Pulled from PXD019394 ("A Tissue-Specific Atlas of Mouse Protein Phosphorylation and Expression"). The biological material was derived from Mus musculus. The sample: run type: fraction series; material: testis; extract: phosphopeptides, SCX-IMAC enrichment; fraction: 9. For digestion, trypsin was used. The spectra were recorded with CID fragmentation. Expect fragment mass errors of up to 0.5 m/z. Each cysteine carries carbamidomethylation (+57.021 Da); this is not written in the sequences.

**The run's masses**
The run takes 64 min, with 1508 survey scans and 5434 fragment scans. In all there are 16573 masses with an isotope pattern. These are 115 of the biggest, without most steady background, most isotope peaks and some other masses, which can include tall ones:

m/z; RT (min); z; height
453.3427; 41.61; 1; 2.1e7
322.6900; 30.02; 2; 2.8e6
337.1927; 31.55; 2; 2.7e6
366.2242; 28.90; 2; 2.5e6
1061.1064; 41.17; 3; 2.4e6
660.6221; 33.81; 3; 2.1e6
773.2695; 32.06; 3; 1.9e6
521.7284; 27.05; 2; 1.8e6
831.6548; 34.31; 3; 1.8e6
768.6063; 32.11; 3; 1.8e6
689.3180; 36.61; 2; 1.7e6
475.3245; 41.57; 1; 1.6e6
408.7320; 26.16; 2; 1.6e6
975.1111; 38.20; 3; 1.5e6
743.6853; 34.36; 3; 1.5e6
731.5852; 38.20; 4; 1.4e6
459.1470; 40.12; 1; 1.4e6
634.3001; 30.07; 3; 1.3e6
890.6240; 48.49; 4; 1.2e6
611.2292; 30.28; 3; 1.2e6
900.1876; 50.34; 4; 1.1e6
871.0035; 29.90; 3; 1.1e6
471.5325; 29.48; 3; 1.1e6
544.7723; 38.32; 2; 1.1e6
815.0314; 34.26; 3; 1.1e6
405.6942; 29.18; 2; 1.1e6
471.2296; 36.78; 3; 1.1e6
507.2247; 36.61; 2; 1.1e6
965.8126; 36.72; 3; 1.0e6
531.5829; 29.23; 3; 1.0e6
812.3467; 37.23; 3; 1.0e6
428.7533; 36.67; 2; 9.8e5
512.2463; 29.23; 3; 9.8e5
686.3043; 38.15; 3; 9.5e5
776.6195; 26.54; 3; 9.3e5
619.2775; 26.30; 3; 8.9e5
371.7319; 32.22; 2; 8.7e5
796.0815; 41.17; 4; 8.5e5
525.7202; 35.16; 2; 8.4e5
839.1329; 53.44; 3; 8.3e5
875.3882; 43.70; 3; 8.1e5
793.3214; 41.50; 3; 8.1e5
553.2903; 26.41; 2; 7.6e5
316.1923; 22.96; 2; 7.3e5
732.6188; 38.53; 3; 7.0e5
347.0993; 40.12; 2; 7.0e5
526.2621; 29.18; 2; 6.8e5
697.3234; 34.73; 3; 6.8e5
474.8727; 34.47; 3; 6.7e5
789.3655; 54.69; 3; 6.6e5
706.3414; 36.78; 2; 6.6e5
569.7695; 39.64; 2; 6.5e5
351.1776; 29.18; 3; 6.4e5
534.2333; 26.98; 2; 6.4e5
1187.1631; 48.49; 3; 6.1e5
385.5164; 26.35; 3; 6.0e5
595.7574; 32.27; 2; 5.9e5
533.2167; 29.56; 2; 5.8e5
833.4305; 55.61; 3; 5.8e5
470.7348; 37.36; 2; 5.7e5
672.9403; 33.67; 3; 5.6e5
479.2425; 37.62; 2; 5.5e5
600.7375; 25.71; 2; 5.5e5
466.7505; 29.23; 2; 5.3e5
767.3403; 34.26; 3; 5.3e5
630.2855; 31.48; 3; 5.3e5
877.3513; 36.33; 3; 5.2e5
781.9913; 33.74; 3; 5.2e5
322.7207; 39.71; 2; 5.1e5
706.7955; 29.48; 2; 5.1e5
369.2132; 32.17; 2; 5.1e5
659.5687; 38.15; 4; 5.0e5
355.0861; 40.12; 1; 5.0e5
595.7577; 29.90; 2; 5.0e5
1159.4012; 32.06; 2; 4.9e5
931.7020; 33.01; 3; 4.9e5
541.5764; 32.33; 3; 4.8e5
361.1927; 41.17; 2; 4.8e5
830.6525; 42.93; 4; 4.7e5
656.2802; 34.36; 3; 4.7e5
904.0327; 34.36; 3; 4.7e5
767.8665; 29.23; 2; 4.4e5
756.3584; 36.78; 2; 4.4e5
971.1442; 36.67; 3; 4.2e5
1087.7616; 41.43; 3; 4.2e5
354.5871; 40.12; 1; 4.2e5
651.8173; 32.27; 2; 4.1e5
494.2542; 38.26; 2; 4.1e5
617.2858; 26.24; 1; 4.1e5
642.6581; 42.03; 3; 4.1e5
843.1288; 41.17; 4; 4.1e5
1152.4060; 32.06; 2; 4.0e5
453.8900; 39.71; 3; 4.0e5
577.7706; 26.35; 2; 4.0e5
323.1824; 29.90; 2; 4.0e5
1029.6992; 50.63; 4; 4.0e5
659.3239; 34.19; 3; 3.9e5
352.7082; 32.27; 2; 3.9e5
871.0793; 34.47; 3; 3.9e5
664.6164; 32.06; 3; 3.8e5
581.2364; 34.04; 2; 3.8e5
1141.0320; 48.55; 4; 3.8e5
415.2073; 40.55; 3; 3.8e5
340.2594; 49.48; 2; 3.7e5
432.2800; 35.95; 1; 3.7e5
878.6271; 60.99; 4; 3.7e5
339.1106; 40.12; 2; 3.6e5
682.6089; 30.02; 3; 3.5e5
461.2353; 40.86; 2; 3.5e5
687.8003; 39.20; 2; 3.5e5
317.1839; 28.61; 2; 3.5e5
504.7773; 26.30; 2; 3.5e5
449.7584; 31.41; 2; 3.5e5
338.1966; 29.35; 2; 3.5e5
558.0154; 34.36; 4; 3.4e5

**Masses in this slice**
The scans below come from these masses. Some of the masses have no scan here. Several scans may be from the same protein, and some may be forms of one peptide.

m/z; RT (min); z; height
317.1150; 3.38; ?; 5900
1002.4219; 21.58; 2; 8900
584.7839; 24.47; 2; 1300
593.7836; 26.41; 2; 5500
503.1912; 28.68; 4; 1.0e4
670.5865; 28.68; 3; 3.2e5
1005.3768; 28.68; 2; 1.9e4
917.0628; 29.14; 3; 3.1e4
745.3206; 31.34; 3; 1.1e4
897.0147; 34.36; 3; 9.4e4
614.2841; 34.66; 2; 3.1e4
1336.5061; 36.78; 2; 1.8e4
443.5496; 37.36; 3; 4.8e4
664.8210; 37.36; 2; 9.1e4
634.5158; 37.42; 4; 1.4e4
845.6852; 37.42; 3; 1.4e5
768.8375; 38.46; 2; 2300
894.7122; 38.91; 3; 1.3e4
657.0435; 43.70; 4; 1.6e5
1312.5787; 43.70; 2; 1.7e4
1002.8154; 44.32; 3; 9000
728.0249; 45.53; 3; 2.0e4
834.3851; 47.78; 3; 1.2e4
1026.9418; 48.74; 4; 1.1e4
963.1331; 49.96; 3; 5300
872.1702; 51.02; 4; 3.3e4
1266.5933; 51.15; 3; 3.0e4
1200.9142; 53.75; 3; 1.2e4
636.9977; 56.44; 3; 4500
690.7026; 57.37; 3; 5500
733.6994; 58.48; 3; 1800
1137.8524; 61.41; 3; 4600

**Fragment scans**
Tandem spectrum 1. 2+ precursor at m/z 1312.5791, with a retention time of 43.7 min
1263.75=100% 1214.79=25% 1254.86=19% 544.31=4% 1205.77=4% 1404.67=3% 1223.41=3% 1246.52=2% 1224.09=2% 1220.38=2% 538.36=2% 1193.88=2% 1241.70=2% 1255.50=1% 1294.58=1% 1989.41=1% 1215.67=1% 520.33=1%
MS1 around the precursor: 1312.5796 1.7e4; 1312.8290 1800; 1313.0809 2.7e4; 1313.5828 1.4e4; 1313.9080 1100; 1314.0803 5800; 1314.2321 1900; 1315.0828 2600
Interpretation: GNRTDGS[Phospho]IS[Phospho]GDRQPVTVADYISR, 0.40
Protein: FMR1 autosomal homolog 2 (Fxr2, A0A991EKZ2), if the peptide is right
Peak annotations: 1263.75 is precursor-98^2+, 544.31 is b5, 1404.67 is y12, 1220.38 is b11, 538.36 is y4, 520.33 is y4-18

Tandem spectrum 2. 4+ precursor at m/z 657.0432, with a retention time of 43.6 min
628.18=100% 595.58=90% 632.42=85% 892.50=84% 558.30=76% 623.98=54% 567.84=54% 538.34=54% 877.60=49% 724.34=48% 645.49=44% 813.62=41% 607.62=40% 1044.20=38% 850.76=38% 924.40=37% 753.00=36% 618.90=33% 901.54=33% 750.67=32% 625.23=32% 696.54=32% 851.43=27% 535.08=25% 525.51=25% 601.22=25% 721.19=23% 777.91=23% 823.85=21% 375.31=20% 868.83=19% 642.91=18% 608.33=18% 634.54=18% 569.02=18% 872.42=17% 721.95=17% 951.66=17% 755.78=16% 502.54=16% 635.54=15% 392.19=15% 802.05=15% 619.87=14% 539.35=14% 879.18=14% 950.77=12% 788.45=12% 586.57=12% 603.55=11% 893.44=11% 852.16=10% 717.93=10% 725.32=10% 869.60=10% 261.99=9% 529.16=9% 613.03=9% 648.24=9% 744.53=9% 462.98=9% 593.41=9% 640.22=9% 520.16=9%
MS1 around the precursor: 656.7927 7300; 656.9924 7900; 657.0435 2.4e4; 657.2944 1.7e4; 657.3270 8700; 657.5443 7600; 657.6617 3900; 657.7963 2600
Interpretation: GNRTDGS[Phospho]IS[Phospho]GDRQPVTVADYISR with an M+1 precursor, 0.80; else GNRT[Phospho]DGSIS[Phospho]GDRQPVTVADYISR with an M+1 precursor, 0.15
The doubt is over which residue is modified.
Protein: FMR1 autosomal homolog 2 (Fxr2, A0A991EKZ2)
Peak annotations (best match): 632.42 is precursor-98^4+, 567.84 is b15^3+, 538.34 is y4, 724.34 is y6, 1044.20 is b19^2+, 850.76 is b15^2+, 924.40 is y8, 753.00 is b13^2+, 901.54 is b16^2+, 696.54 is b19^3+, 601.22 is b6, 375.31 is y3, 634.54 is b17^3+, 872.42 is y15^2+, 392.19 is b8-98^2+, 802.05 is b15-98^2+, 539.35 is y4 isotope, 950.77 is b17^2+, 725.32 is y6 isotope, 261.99 is y2

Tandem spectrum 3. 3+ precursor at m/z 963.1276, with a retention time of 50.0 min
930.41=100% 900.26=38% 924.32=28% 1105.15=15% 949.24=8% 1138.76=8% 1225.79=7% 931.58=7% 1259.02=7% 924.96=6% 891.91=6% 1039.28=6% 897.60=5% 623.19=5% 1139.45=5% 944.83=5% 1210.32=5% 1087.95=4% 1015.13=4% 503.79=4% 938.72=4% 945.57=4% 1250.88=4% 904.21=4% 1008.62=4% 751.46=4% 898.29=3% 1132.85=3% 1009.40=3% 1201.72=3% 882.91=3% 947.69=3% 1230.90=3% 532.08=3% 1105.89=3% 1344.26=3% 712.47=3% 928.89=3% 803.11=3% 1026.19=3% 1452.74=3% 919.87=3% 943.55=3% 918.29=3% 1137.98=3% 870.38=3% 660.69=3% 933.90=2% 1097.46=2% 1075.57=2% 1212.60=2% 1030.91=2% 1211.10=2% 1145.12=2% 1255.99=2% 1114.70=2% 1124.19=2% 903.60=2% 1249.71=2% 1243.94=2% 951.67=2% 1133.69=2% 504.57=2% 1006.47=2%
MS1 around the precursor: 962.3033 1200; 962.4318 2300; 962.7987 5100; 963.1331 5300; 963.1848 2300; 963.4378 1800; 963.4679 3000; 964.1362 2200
Interpretation: AKGLNLDGTPALSTLGGFS[Phospho]PASKPSS[Phospho]PR with an M+1 precursor, 0.65; else AKGLNLDGTPALSTLGGFS[Phospho]PASKPS[Phospho]SPR with an M+1 precursor, 0.15
The doubt is over which residue is modified.
Protein: Cyclin-L1 (Ccnl1, Q52KE7), if the peptide is right
Peak annotations (best match): 930.41 is precursor-98^3+, 949.24 is b10-18, 924.96 is y17^2+, 891.91 is b19-98^2+, 623.19 is y5, 1087.95 is y21^2+, 1344.26 is y26^2+, 712.47 is b7, 1452.74 is b15, 870.38 is b9, 1075.57 is y10-98, 1006.47 is y9

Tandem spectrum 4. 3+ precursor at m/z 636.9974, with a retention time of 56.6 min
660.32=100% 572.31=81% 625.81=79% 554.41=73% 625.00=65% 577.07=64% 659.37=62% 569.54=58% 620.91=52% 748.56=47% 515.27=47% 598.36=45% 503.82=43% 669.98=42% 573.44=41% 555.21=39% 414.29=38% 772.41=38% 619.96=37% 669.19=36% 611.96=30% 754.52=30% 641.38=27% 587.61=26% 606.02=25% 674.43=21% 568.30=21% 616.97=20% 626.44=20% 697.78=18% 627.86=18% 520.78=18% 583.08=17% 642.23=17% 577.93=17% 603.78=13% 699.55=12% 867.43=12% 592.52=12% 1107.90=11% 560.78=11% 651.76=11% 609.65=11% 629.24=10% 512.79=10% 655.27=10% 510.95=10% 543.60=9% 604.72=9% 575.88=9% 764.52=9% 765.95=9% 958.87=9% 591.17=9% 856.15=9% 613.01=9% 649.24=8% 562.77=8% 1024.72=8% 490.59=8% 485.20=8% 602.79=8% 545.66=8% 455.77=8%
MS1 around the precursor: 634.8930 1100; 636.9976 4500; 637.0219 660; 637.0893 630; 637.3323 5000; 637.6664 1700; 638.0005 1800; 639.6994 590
Interpretation: S[Phospho]KSEASLLQLLSGTPAAR, 0.45; else SKS[Phospho]EASLLQLLSGTPAAR, 0.40; else SKSEAS[Phospho]LLQLLSGTPAAR, 0.15
The doubt is over which residue is modified.
Protein: Pleckstrin homology domain-containing family G member 5 (Plekhg5, Q66T02)
Peak annotations (best match): 572.31 is y6, 625.81 is b11^2+, 577.07 is b11-98^2+, 659.37 is y7, 569.54 is b10^2+, 748.56 is b14^2+, 515.27 is y5, 414.29 is y4, 772.41 is y8, 669.19 is b12^2+, 641.38 is y7-18, 616.97 is b11-18^2+, 697.78 is b13^2+, 699.55 is y14^2+ or b14-98^2+, 512.79 is b9^2+, 485.20 is b5-98

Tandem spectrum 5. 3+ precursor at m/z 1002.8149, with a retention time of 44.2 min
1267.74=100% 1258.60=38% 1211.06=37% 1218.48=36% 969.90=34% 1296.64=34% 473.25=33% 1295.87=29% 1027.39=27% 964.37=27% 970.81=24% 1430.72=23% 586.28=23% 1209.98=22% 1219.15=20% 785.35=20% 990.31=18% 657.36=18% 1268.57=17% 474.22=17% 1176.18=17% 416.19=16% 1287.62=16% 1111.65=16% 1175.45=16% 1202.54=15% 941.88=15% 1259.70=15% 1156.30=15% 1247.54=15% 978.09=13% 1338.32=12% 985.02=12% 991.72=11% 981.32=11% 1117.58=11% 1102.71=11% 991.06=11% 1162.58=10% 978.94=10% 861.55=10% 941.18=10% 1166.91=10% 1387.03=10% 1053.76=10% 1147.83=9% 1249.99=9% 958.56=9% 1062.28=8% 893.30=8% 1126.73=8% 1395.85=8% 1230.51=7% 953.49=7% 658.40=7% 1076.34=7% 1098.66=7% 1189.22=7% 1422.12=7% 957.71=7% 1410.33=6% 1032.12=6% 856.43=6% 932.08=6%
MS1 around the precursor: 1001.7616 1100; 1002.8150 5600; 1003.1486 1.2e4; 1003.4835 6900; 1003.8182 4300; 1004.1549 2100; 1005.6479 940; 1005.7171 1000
Interpretation: KSAEPLANTVLAS[Phospho]ETEEEGNAQALGPTAK, 0.35; else KS[Phospho]AEPLANTVLASETEEEGNAQALGPTAK, 0.25; else KSAEPLANT[Phospho]VLASETEEEGNAQALGPTAK, 0.25; else KSAEPLANTVLASET[Phospho]EEEGNAQALGPTAK, 0.15
The doubt is over which residue is modified.
Protein: Treacle protein (Tcof1, O08784)
Peak annotations (best match): 1267.74 is b24^2+, 1258.60 is b24-18^2+, 1211.06 is b23^2+, 1218.48 is b24-98^2+, 473.25 is y5, 1027.39 is y11 or b20-98^2+, 1430.72 is b28^2+ or y28-18^2+, 586.28 is y6, 785.35 is y8, 990.31 is b18^2+, 657.36 is y7, 416.19 is y4 or b4, 1111.65 is b21^2+, 1175.45 is b22^2+, 1202.54 is b23-17^2+ or b23-18^2+, 941.88 is y18^2+ or b18-98^2+, 1247.54 is y24^2+ or b25-98^2+, 861.55 is b16^2+, 1126.73 is b22-98^2+, 953.49 is y10-17, 658.40 is y7 isotope, 1098.66 is y21^2+, 856.43 is y9

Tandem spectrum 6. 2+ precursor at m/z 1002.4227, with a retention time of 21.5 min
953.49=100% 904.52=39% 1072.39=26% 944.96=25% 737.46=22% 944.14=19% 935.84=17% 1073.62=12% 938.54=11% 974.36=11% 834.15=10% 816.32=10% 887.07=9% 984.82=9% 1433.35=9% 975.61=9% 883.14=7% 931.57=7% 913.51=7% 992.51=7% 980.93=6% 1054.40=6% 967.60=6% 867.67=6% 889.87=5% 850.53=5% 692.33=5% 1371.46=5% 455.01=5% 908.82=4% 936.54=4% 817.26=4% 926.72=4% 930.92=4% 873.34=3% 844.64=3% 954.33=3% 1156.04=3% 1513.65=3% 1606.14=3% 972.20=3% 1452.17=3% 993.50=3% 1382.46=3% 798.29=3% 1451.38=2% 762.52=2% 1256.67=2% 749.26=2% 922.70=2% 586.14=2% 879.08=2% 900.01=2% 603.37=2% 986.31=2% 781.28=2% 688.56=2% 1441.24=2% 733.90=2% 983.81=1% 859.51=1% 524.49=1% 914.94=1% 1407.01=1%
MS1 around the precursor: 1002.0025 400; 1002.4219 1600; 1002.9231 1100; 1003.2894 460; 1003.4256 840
Interpretation: unassigned

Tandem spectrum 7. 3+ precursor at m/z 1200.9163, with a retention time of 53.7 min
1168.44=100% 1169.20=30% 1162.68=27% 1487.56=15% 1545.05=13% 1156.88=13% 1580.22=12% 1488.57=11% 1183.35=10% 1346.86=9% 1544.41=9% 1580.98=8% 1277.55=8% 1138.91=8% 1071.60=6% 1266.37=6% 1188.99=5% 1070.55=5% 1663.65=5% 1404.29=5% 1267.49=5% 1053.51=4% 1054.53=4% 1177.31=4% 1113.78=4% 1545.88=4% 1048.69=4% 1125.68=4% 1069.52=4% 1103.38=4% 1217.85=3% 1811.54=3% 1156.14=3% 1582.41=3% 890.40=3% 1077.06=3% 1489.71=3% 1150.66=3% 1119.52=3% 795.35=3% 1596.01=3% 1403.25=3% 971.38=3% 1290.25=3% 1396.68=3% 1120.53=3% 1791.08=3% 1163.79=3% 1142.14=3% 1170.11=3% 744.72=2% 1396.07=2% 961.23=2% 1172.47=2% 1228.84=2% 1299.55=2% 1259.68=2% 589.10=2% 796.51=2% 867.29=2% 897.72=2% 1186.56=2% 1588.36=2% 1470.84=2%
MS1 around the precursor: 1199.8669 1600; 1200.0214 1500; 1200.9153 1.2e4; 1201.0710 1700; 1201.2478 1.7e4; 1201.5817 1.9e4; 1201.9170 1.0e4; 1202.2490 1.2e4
Interpretation: KFS[Phospho]APGQLCVPMTSNLGGSTPISAASATSLGHFTK, 0.99
Protein: Serine/threonine-protein kinase WNK1 (Wnk1, P83741)
Peak annotations: 1162.68 is b22^2+, 1487.56 is y15, 1156.88 is b23-98^2+, 1580.22 is y32^2+, 1488.57 is y15 isotope, 1346.86 is y27^2+, 1544.41 is y31^2+, 1277.55 is y13, 1070.55 is b10-98, 1113.78 is b22-98^2+, 890.40 is y8, 1119.52 is y11, 1403.25 is y28^2+, 971.38 is b9-98, 1396.68 is b12, 1172.47 is y12-18, 589.10 is y5

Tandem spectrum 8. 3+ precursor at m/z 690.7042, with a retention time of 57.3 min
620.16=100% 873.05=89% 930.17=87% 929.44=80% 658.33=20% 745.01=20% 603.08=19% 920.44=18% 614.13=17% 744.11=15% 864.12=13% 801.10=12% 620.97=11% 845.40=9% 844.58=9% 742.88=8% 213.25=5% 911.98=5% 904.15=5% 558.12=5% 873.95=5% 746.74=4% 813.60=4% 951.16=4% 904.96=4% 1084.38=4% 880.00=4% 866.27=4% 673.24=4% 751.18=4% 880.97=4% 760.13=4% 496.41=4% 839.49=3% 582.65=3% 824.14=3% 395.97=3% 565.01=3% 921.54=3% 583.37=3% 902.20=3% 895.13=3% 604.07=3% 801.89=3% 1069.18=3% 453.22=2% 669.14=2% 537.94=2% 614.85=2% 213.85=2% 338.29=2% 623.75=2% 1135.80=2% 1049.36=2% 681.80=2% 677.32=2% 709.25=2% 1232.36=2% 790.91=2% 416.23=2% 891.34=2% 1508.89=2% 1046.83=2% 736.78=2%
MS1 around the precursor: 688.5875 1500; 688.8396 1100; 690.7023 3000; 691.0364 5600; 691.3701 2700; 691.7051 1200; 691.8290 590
Interpretation: LVIGSLPAHLS[Phospho]PHLFGGFK, 0.99
Protein: E3 ubiquitin-protein ligase ZNRF2 (Znrf2, Q71FD5)
Peak annotations: 620.16 is y17^3+, 873.05 is y16^2+, 929.44 is y17^2+, 658.33 is precursor-98^3+, 920.44 is y17-18^2+, 614.13 is y17-18^3+, 744.11 is y13^2+, 864.12 is y16-18^2+, 801.10 is y14^2+, 844.58 is y15^2+, 213.25 is b2, 824.14 is y16-98^2+, 583.37 is b6

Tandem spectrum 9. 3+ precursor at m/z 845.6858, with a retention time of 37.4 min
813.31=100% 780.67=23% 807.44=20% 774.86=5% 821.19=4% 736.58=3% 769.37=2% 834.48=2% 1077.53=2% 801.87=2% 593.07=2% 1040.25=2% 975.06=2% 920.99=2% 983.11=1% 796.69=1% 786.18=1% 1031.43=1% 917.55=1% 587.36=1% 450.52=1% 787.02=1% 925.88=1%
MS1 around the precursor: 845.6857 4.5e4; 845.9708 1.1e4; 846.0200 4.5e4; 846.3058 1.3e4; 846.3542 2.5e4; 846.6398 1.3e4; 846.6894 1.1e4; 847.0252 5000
Interpretation: DDKDLS[Phospho]GS[Phospho]EEDVADEKAPVIDK, 0.90
Protein: Synaptonemal complex protein 3 (Sycp3, P70281)
Peak annotations: 813.31 is precursor-98^3+, 807.44 is y21^3+, 774.86 is y21-98^3+, 736.58 is y20-98^3+, 834.48 is b15-98^2+

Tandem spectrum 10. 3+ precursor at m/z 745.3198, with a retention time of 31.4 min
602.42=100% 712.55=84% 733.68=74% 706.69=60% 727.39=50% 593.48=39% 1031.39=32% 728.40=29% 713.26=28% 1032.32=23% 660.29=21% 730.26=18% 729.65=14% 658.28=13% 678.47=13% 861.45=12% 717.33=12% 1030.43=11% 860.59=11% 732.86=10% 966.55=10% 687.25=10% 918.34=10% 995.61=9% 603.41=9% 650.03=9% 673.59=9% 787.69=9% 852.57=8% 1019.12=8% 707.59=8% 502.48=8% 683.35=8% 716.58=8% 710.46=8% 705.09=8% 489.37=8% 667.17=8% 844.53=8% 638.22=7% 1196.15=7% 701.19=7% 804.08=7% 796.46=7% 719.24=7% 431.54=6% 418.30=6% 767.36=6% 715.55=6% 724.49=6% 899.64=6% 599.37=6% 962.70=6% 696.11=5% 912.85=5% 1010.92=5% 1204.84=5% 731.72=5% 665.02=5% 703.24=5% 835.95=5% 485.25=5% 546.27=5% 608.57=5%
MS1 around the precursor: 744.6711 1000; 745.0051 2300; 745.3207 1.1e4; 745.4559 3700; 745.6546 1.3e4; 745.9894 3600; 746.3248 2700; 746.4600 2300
Interpretation: TRAYS[Phospho]GSDLPSGTGSGGGGADGAR, 0.45; else TRAYSGS[Phospho]DLPSGTGSGGGGADGAR, 0.30; else T[Phospho]RAYSGSDLPSGTGSGGGGADGAR, 0.15; else TRAY[Phospho]SGSDLPSGTGSGGGGADGAR, 0.10
The doubt is over which residue is modified.
Protein: E3 ubiquitin-protein ligase ZNRF2 (Znrf2, Q71FD5)
Peak annotations (best match): 602.42 is y15^2+, 712.55 is precursor-98^3+, 593.48 is y15-18^2+, 1031.39 is b9, 1032.32 is b9 isotope, 660.29 is y8, 678.47 is b13-18^2+, 861.45 is y11, 717.33 is y9, 1030.43 is b23^2+ or b10-98, 966.55 is b21^2+, 687.25 is b13^2+, 918.34 is b8, 650.03 is y16-18^2+, 710.46 is b15-98^2+, 489.37 is y5, 638.22 is b13-98^2+, 418.30 is y4, 767.36 is b17-98^2+, 546.27 is y6

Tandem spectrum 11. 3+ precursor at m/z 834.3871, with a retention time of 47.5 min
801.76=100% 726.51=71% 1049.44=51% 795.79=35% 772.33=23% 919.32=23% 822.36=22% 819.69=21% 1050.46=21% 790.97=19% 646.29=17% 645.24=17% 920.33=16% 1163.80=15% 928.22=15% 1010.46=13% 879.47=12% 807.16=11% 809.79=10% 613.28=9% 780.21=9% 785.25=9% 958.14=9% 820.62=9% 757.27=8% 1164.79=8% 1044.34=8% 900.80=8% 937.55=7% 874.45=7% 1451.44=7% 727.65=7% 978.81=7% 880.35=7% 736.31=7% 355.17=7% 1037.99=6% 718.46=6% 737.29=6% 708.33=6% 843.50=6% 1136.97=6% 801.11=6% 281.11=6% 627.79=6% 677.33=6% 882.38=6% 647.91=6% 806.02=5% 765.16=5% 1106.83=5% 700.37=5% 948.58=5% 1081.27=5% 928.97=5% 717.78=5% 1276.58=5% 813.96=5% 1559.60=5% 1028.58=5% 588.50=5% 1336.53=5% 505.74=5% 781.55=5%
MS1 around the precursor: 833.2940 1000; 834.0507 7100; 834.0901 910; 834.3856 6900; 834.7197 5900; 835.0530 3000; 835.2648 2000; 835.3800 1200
Interpretation: RSDLDLGYEPEGSAS[Phospho]PTPPYLR with an M+1 precursor, 0.95
Protein: Axin-1 (Axin1, O35625)
Peak annotations: 801.76 is precursor-98^3+, 726.51 is y13^2+, 1049.44 is b9, 919.32 is b17-18^2+, 1050.46 is b9 isotope, 790.97 is y14^2+, 645.24 is y5, 928.22 is b17^2+ or b18-98^2+, 1010.46 is y8, 879.47 is b17-98^2+, 613.28 is y11^2+, 780.21 is b15-98^2+, 757.27 is b7, 900.80 is y16^2+, 1451.44 is y13, 843.50 is y7, 677.33 is y13-98^2+, 1106.83 is b20^2+, 700.37 is b6, 1081.27 is y9, 1559.60 is b15-98, 1336.53 is y12-18, 505.74 is y8^2+

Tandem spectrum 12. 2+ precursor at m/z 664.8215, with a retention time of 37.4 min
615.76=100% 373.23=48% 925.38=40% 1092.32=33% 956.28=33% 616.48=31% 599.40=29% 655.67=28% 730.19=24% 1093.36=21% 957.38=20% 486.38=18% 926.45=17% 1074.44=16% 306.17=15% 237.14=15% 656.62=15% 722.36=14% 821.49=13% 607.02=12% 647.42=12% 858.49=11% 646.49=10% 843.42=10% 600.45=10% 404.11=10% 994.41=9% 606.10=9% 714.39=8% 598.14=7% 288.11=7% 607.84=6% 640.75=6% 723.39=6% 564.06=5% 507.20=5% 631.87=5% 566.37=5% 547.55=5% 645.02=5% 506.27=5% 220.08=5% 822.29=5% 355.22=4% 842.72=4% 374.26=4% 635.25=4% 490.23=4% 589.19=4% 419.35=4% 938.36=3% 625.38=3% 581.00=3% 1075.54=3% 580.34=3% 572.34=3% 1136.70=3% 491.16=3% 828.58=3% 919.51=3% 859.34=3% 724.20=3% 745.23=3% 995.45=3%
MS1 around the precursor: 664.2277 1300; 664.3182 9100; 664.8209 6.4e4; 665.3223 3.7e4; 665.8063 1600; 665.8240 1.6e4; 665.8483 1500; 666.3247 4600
Interpretation: VHS[Phospho]PNDLLPTR, 0.99
Protein: RIMS-binding protein 3 (Rimbp3, Q3V0F0)
Peak annotations: 615.76 is precursor-98^2+, 373.23 is y3, 925.38 is y8, 1092.32 is y9, 956.28 is b8, 599.40 is y5, 655.67 is precursor-18^2+, 730.19 is b6, 1093.36 is y9 isotope, 957.38 is b8 isotope, 486.38 is y4, 926.45 is y8 isotope, 1074.44 is y9-18, 306.17 is b3-98, 237.14 is b2, 858.49 is b8-98, 843.42 is b7, 600.45 is y5 isotope, 404.11 is b3, 994.41 is y9-98, 714.39 is y6, 598.14 is b5-17, 566.37 is y10-98^2+, 355.22 is y3-18, 374.26 is y3 isotope, 938.36 is b8-18, 828.58 is y7, 859.34 is b8-98 isotope, 745.23 is b7-98, 995.45 is y9-98 isotope

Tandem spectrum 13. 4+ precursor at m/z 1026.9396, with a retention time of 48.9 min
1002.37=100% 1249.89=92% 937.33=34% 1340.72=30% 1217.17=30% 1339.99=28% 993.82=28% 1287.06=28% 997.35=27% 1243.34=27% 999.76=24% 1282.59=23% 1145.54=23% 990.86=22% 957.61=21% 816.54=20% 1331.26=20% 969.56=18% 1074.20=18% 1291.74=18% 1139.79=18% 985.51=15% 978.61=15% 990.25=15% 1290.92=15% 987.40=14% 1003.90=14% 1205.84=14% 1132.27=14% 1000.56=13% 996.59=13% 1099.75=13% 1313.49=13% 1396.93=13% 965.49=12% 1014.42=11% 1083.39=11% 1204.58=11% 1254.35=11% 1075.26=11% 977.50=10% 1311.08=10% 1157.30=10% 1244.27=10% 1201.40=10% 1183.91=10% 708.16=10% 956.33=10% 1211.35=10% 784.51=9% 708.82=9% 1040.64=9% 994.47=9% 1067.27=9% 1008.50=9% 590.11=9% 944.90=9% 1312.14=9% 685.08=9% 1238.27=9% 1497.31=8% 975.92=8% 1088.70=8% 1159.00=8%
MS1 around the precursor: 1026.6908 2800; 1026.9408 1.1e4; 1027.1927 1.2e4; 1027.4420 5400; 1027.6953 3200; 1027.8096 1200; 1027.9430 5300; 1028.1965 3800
Interpretation: IDEPNTPYHNMIGDDEDAYS[Phospho]DSEGNEVMTPDILAKK with an M+1 precursor, 0.30; else IDEPNTPYHNMIGDDEDAYSDSEGNEVMT[Phospho]PDILAKK with an M+1 precursor, 0.30; else IDEPNTPYHNMIGDDEDAYS[Phospho]DSEGN[Deamidated]EVMTPDILAKK, 0.10; else IDEPNTPYHNMIGDDEDAYSDS[Phospho]EGNEVMTPDILAKK with an M+1 precursor, 0.10
Protein: Protein phosphatase inhibitor 2 (Ppp1r2, Q9DCL8), if the peptide is right
Peak annotations (best match): 1002.37 is precursor-98^4+, 1249.89 is y33^3+, 1339.99 is y24^2+, 957.61 is y17^2+, 816.54 is y15^2+, 1132.27 is y20^2+, 1396.93 is y25^2+, 1014.42 is b18^2+, 1254.35 is y22^2+, 784.51 is y7

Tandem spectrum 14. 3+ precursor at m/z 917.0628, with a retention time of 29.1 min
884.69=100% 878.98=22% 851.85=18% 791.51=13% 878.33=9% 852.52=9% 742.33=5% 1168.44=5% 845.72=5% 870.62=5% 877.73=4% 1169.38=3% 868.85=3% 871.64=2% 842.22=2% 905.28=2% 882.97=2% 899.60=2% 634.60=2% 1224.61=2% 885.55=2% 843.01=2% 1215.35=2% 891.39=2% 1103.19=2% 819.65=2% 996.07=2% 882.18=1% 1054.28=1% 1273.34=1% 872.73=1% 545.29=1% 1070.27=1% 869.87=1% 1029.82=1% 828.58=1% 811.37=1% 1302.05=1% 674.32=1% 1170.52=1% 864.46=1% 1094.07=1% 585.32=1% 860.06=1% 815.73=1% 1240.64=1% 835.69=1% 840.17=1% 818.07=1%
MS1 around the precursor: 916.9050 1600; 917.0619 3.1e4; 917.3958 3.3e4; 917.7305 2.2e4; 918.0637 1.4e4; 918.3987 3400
Interpretation: GT[Phospho]VTGERQSGDGQES[Phospho]TEPVENKVGK, 0.30; else GTVT[Phospho]GERQSGDGQES[Phospho]TEPVENKVGK, 0.20; else GTVTGERQS[Phospho]GDGQES[Phospho]TEPVENKVGK, 0.15; else GT[Phospho]VTGERQSGDGQEST[Phospho]EPVENKVGK, 0.10
The doubt is over which residue is modified.
Protein: Protein CASC3 (Casc3, Q8K3W3), if the peptide is right
Peak annotations (best match): 884.69 is precursor-98^3+, 791.51 is y14^2+, 852.52 is y8-18, 1168.44 is b11, 870.62 is y8, 877.73 is y16^2+, 1169.38 is b11 isotope, 871.64 is y8 isotope, 634.60 is y11^2+, 1224.61 is b23-98^2+

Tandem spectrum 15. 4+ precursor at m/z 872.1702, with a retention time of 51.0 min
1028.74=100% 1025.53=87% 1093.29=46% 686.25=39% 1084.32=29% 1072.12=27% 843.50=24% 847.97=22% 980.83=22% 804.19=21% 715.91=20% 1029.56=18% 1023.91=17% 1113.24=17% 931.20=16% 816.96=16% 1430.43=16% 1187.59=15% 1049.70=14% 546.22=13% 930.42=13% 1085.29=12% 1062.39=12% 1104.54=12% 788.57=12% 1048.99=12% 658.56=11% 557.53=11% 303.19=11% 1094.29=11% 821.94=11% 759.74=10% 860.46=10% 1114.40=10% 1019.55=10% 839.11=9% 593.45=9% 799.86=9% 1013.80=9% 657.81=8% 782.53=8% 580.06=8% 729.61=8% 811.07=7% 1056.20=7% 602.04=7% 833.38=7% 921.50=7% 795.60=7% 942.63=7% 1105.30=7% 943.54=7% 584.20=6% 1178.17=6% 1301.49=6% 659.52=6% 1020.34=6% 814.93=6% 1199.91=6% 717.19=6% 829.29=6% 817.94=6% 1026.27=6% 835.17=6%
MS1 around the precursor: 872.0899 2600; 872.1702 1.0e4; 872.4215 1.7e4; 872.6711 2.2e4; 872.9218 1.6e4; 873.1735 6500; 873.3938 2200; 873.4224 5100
Interpretation: SSS[Phospho]APNVHINTIEPVNIDEKFPEVELQDQR, 0.35; else SS[Phospho]SAPNVHINTIEPVNIDEKFPEVELQDQR, 0.30; else S[Phospho]SSAPNVHINTIEPVNIDEKFPEVELQDQR, 0.30
The doubt is over which residue is modified.
Protein: a variant or close relative of Serine/threonine-protein kinase B-raf (Braf, P28028)
Peak annotations (best match): 1028.74 is y17^2+, 1025.53 is y26^3+, 1093.29 is y18^2+, 686.25 is y17^3+, 847.97 is precursor-98^4+, 980.83 is b26^3+, 715.91 is b13^2+, 1113.24 is y9 or b20^2+, 816.96 is y13^2+, 1430.43 is b13, 1049.70 is b19^2+, 546.22 is y4, 930.42 is y15^2+, 1048.99 is y27^3+, 557.53 is y9^2+, 303.19 is y2, 821.94 is b16-98^2+, 602.04 is b12-98^2+, 921.50 is y15-18^2+, 1178.17 is b21-18^2+, 1301.49 is b12, 1199.91 is y20^2+

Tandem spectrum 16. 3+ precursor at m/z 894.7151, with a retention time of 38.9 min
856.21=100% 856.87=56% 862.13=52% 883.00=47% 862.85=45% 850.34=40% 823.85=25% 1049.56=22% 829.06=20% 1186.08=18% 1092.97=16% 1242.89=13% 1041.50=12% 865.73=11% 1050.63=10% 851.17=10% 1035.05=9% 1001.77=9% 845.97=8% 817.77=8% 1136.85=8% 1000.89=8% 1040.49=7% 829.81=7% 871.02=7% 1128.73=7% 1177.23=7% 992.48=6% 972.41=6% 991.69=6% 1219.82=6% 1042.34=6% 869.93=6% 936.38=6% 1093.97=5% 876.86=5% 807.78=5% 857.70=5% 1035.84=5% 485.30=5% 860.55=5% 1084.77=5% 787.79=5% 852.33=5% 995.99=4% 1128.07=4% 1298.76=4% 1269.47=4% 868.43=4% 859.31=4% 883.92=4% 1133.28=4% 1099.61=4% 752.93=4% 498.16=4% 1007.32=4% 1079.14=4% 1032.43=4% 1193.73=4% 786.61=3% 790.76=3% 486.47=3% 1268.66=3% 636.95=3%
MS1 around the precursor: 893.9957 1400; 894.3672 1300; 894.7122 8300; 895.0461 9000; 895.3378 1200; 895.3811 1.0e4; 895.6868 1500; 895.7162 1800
Interpretation: PTLWSPSTQHHGSS[Phospho]SGSESS[Phospho]PLQK, 0.30; else PTLWSPSTQHHGSSS[Phospho]GSESS[Phospho]PLQK, 0.20; else PTLWSPSTQHHGSSSGS[Phospho]ESS[Phospho]PLQK, 0.15; else PTLWSPSTQHHGSS[Phospho]SGSES[Phospho]SPLQK, 0.10
The doubt is over which residue is modified.
Protein: Cohesin subunit SA-3 (Stag3, O70576), if the peptide is right
Peak annotations (best match): 862.13 is precursor-98^3+, 862.85 is y23^3+, 850.34 is y7-18, 1049.56 is y19^2+, 829.06 is y22^3+, 1186.08 is y21^2+, 1092.97 is y20^2+, 1242.89 is y22^2+, 851.17 is y7-18 isotope, 845.97 is b23^3+, 1136.85 is y21-98^2+, 1000.89 is y18^2+, 972.41 is b18^2+, 1219.82 is b23-98^2+, 485.30 is y4, 868.43 is y7, 498.16 is b4, 1193.73 is y22-98^2+, 1268.66 is b23^2+

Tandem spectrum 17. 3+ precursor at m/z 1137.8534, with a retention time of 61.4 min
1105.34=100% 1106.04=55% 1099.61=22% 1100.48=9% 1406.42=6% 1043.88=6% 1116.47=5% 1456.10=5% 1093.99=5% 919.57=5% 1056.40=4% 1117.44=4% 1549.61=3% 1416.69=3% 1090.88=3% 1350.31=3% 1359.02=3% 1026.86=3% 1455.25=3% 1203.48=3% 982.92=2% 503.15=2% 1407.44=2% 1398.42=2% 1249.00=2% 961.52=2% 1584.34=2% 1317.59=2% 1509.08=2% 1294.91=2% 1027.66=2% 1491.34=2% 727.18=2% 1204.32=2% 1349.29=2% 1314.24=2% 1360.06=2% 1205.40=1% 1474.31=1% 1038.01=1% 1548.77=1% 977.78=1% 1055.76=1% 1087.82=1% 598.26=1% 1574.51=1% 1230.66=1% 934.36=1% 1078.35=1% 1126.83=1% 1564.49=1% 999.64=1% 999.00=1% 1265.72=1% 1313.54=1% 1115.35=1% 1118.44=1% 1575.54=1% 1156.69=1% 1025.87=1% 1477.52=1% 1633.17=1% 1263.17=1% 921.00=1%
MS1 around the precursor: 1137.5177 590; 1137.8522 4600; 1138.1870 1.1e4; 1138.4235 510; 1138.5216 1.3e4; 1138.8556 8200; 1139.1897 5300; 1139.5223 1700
Interpretation: GQLS[Phospho]DDEKFLFVDKNFMNSPMAQADWVAK, 0.98
Protein: Myosin-11 (Myh11, O08638)
Peak annotations: 1105.34 is precursor-98^3+, 1099.61 is b19-98^2+, 1406.42 is b25-98^2+, 1116.47 is y10, 919.57 is y16^2+, 1117.44 is y10 isotope, 1090.88 is y19-18^2+, 1455.25 is b25^2+, 1203.48 is y11, 503.15 is y4, 1249.00 is b22-98^2+, 1584.34 is b28-98^2+, 1317.59 is y12, 1204.32 is y11 isotope

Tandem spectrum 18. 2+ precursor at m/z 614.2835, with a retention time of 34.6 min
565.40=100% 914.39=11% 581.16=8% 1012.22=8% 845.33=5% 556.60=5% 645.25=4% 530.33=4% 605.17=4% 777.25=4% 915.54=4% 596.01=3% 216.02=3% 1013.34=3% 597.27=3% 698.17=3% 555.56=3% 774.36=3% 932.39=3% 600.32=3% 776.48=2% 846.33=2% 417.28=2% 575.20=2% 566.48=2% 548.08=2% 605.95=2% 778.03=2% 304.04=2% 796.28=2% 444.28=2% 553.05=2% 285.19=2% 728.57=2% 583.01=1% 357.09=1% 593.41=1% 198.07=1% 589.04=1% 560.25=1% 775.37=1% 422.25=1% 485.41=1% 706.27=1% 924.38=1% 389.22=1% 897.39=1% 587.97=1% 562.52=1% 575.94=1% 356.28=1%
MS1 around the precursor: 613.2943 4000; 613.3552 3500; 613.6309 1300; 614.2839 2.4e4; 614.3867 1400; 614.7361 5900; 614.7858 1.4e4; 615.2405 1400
Interpretation: SKS[Phospho]AEDLLER, 0.55; else S[Phospho]KSAEDLLER, 0.45
The doubt is over which residue is modified.
Protein: Protein Shroom3 (Shroom3, Q9QXN0)
Peak annotations (best match): 565.40 is precursor-98^2+, 914.39 is y8-98, 1012.22 is y8, 845.33 is y7, 645.25 is y5, 530.33 is y4, 605.17 is precursor-18^2+, 915.54 is y8-98 isotope, 216.02 is b2, 1013.34 is y8 isotope, 698.17 is b6, 774.36 is y6, 600.32 is b6-98, 846.33 is y7 isotope, 417.28 is y3, 775.37 is y6 isotope

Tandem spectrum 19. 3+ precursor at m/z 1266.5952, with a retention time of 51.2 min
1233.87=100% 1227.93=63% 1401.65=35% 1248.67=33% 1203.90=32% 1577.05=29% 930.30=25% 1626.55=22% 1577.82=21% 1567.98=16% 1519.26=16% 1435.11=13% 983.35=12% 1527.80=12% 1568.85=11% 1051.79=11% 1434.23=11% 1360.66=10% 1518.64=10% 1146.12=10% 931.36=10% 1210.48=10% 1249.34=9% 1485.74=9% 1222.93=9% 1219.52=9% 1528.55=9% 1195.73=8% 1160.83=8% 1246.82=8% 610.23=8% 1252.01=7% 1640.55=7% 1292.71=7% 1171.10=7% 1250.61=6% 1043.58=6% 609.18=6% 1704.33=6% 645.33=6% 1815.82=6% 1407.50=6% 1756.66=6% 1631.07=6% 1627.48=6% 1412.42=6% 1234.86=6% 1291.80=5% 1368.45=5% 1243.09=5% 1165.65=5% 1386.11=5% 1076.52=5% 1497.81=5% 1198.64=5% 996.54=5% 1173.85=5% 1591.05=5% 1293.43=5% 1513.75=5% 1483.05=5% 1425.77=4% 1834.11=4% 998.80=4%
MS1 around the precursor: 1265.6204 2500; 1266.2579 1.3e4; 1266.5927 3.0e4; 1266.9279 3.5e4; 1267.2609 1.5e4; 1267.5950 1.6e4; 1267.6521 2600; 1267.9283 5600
Interpretation: STPFIVPS[Phospho]SPTEQ[Deamidated]GGRKDEPMDMSVIPAGGEPFQK, 0.40; else STPFIVPSS[Phospho]PTEQGGRKDEPMDMSVIPAGGEPFQK with an M+1 precursor, 0.35; else STPFIVPS[Phospho]SPTEQGGRKDEPMDMSVIPAGGEPFQK with an M+1 precursor, 0.10
Protein: a variant or close relative of TP53-binding protein 1 (Tp53bp1, P70399)
Peak annotations (best match): 1233.87 is precursor-98^3+, 1401.65 is y26^2+, 1203.90 is y33^3+, 1577.05 is y29^2+, 930.30 is y9, 1626.55 is y30^2+, 1435.11 is b26^2+, 983.35 is b18^2+ or b27-18^3+, 1051.79 is y29^3+, 1434.23 is b27-98^2+, 1360.66 is y13, 1518.64 is b28^2+, 931.36 is y9 isotope, 1210.48 is b22-18^2+, 1219.52 is b22^2+, 1528.55 is y28^2+ or y29-98^2+, 1043.58 is y10, 645.33 is b6, 1815.82 is y17-17, 1386.11 is b26-98^2+, 996.54 is b9, 1173.85 is y22^2+, 1591.05 is b31-98^2+, 1425.77 is b26-18^2+

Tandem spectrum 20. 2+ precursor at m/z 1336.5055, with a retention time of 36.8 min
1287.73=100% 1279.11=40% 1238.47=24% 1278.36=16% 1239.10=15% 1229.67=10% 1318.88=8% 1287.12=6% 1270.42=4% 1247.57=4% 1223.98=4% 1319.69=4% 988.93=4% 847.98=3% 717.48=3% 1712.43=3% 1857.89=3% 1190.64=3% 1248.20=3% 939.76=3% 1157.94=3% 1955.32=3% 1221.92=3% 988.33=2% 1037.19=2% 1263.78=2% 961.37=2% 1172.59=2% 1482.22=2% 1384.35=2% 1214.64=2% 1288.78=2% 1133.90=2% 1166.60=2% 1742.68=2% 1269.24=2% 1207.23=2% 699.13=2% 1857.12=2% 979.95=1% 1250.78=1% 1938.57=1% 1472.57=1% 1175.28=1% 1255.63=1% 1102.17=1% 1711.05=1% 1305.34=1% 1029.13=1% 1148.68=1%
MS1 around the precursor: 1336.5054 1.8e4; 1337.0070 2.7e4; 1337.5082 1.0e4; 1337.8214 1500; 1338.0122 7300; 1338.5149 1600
Interpretation: [Gln->pyro-Glu]-QNGSNDS[Phospho]DRYS[Phospho]DNDEDSKIELK, 0.65; else [Gln->pyro-Glu]-QNGS[Phospho]NDSDRYS[Phospho]DNDEDSKIELK, 0.20; else [Gln->pyro-Glu]-QNGSNDSDRY[Phospho]S[Phospho]DNDEDSKIELK, 0.10
The doubt is over which residue is modified.
Protein: Lamina-associated polypeptide 2, isoforms beta/delta/epsilon/gamma (Tmpo, Q61029)
Peak annotations (best match): 1287.73 is precursor-98^2+, 1223.98 is y20^2+, 717.48 is y6, 1190.64 is y10, 1157.94 is b20-98^2+, 1955.32 is b16, 988.33 is y16-98^2+, 961.37 is y8, 1384.35 is b12-98, 1269.24 is b11-98

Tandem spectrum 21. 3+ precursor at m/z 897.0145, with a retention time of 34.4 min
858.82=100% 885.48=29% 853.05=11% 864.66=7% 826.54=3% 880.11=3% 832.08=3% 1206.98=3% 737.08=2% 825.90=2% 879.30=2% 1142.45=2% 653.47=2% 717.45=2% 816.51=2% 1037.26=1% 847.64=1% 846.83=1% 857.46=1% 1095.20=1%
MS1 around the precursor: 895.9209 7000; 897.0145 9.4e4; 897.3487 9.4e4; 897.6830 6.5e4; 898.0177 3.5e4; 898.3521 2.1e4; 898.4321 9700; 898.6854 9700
Interpretation: QNGSNDS[Phospho]DRYS[Phospho]DNDEDSKIELK, 0.50; else QNGS[Phospho]NDSDRYS[Phospho]DNDEDSKIELK, 0.15; else QNGSNDSDRY[Phospho]S[Phospho]DNDEDSKIELK, 0.10; else QNGSNDS[Phospho]DRY[Phospho]SDNDEDSKIELK, 0.05
The doubt is over which residue is modified.
Protein: Lamina-associated polypeptide 2, isoforms beta/delta/epsilon/gamma (Tmpo, Q61029), if the peptide is right
Peak annotations (best match): 737.08 is y12^2+

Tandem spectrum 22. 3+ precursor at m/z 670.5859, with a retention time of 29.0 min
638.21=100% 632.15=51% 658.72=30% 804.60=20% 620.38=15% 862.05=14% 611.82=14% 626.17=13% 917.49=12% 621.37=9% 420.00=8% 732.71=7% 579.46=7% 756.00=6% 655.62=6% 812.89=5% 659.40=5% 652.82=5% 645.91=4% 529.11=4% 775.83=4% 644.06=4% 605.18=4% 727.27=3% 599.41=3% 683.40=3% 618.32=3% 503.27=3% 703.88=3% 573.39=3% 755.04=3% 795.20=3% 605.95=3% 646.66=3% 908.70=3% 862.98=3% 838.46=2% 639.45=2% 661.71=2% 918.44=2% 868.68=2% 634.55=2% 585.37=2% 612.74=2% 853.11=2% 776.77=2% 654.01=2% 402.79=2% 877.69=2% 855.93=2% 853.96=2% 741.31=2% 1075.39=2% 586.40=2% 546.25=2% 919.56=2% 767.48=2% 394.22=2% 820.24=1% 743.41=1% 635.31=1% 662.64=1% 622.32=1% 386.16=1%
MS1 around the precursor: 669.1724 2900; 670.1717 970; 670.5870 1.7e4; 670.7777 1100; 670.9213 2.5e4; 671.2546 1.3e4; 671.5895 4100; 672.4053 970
Interpretation: GTEDGSGS[Phospho]PHS[Phospho]PPHLCSK, 0.85; else GTEDGS[Phospho]GSPHS[Phospho]PPHLCSK, 0.10
The doubt is over which residue is modified.
Protein: Serine/threonine-protein kinase WNK1 (Wnk1, P83741)
Peak annotations (best match): 638.21 is precursor-98^3+, 804.60 is y14^2+, 620.38 is y10^2+, 862.05 is y15^2+, 626.17 is b12-18^2+ or y5-18, 917.49 is y16-18^2+, 420.00 is y7^2+, 812.89 is y15-98^2+, 775.83 is y13^2+, 683.40 is y12-98^2+, 838.46 is y7

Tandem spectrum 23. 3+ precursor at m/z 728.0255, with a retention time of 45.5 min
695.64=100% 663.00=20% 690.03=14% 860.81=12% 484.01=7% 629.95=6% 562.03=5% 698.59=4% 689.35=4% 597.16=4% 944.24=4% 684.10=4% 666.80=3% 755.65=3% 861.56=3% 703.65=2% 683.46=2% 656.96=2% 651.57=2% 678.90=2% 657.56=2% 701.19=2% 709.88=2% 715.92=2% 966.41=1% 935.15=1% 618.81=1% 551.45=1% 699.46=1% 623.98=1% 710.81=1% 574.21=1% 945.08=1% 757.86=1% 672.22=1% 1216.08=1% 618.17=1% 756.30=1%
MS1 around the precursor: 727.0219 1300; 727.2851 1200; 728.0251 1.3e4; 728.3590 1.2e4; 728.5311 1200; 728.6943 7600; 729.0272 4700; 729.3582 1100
Interpretation: S[Phospho]QS[Phospho]PINCIRPSVLGPLKR, 0.99
Protein: P2R1A-PPP2R2A-interacting phosphatase regulator 1 (Pabir1, Q9DB52)
Peak annotations: 695.64 is precursor-98^3+, 860.81 is y15^2+, 484.01 is y9^2+, 629.95 is y16^3+, 562.03 is y10^2+, 698.59 is y12^2+, 597.16 is y16-98^3+, 944.24 is y16^2+, 755.65 is y13^2+, 683.46 is y6

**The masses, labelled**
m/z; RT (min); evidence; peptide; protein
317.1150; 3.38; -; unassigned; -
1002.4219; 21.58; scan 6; unassigned; -
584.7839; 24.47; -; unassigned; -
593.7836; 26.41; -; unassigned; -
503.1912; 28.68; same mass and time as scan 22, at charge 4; GTEDGSGS[Phospho]PHS[Phospho]PPHLCSK (site uncertain); Wnk1
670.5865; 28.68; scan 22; GTEDGSGS[Phospho]PHS[Phospho]PPHLCSK (site uncertain); Wnk1
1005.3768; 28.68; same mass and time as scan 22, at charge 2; GTEDGSGS[Phospho]PHS[Phospho]PPHLCSK (site uncertain); Wnk1
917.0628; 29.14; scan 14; GT[Phospho]VTGERQSGDGQES[Phospho]TEPVENKVGK (only a guess); Casc3, if the peptide is right
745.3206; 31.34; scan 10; TRAYS[Phospho]GSDLPSGTGSGGGGADGAR (site uncertain); Znrf2
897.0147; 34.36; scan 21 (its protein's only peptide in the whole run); QNGSNDS[Phospho]DRYS[Phospho]DNDEDSKIELK (only a guess); Tmpo, if the peptide is right (rests on one peptide)
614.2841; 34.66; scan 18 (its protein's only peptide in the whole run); SKS[Phospho]AEDLLER (site uncertain); Shroom3 (rests on one peptide)
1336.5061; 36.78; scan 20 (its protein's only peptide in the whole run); [Gln->pyro-Glu]-QNGSNDS[Phospho]DRYS[Phospho]DNDEDSKIELK (site uncertain); Tmpo (rests on one peptide)
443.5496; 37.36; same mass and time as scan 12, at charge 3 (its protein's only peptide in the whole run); VHS[Phospho]PNDLLPTR; Rimbp3 (rests on one peptide)
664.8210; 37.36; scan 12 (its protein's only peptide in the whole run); VHS[Phospho]PNDLLPTR; Rimbp3 (rests on one peptide)
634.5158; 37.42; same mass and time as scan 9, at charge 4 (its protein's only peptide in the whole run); DDKDLS[Phospho]GS[Phospho]EEDVADEKAPVIDK; Sycp3 (rests on one peptide)
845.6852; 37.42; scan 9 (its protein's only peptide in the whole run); DDKDLS[Phospho]GS[Phospho]EEDVADEKAPVIDK; Sycp3 (rests on one peptide)
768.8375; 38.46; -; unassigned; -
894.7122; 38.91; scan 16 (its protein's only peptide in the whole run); PTLWSPSTQHHGSS[Phospho]SGSESS[Phospho]PLQK (only a guess); Stag3, if the peptide is right (rests on one peptide)
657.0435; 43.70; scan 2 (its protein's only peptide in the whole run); GNRTDGS[Phospho]IS[Phospho]GDRQPVTVADYISR with an M+1 precursor (site uncertain); Fxr2 (rests on one peptide)
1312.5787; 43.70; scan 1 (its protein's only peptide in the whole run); GNRTDGS[Phospho]IS[Phospho]GDRQPVTVADYISR (only a guess); Fxr2, if the peptide is right (rests on one peptide)
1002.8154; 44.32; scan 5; KSAEPLANTVLAS[Phospho]ETEEEGNAQALGPTAK (site uncertain); Tcof1
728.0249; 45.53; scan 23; S[Phospho]QS[Phospho]PINCIRPSVLGPLKR; Pabir1
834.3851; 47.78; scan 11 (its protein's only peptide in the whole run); RSDLDLGYEPEGSAS[Phospho]PTPPYLR with an M+1 precursor; Axin1 (rests on one peptide)
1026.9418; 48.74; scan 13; IDEPNTPYHNMIGDDEDAYS[Phospho]DSEGNEVMTPDILAKK with an M+1 precursor (only a guess); Ppp1r2, if the peptide is right
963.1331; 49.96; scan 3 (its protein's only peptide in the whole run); AKGLNLDGTPALSTLGGFS[Phospho]PASKPSS[Phospho]PR with an M+1 precursor (uncertain); Ccnl1, if the peptide is right (rests on one peptide)
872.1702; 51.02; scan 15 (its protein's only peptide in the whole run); SSS[Phospho]APNVHINTIEPVNIDEKFPEVELQDQR (site uncertain); a variant or close relative of Braf (rests on one peptide)
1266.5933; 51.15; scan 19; STPFIVPS[Phospho]SPTEQ[Deamidated]GGRKDEPMDMSVIPAGGEPFQK (modification uncertain); a variant or close relative of Tp53bp1
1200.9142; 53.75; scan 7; KFS[Phospho]APGQLCVPMTSNLGGSTPISAASATSLGHFTK; Wnk1
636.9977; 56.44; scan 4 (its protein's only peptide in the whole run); S[Phospho]KSEASLLQLLSGTPAAR (site uncertain); Plekhg5 (rests on one peptide)
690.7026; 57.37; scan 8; LVIGSLPAHLS[Phospho]PHLFGGFK; Znrf2
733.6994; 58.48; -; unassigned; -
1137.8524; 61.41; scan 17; GQLS[Phospho]DDEKFLFVDKNFMNSPMAQADWVAK; Myh11

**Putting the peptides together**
- Scans 7 and 22: 2 peptides of Serine/threonine-protein kinase WNK1 (Wnk1, P83741). These scans cover residues 2017-2034 and 2279-2313 of its 2377 residues.
- Scans 8 and 10: 2 peptides of E3 ubiquitin-protein ligase ZNRF2 (Znrf2, Q71FD5). These scans cover residues 14-37 and 137-155 of its 238 residues.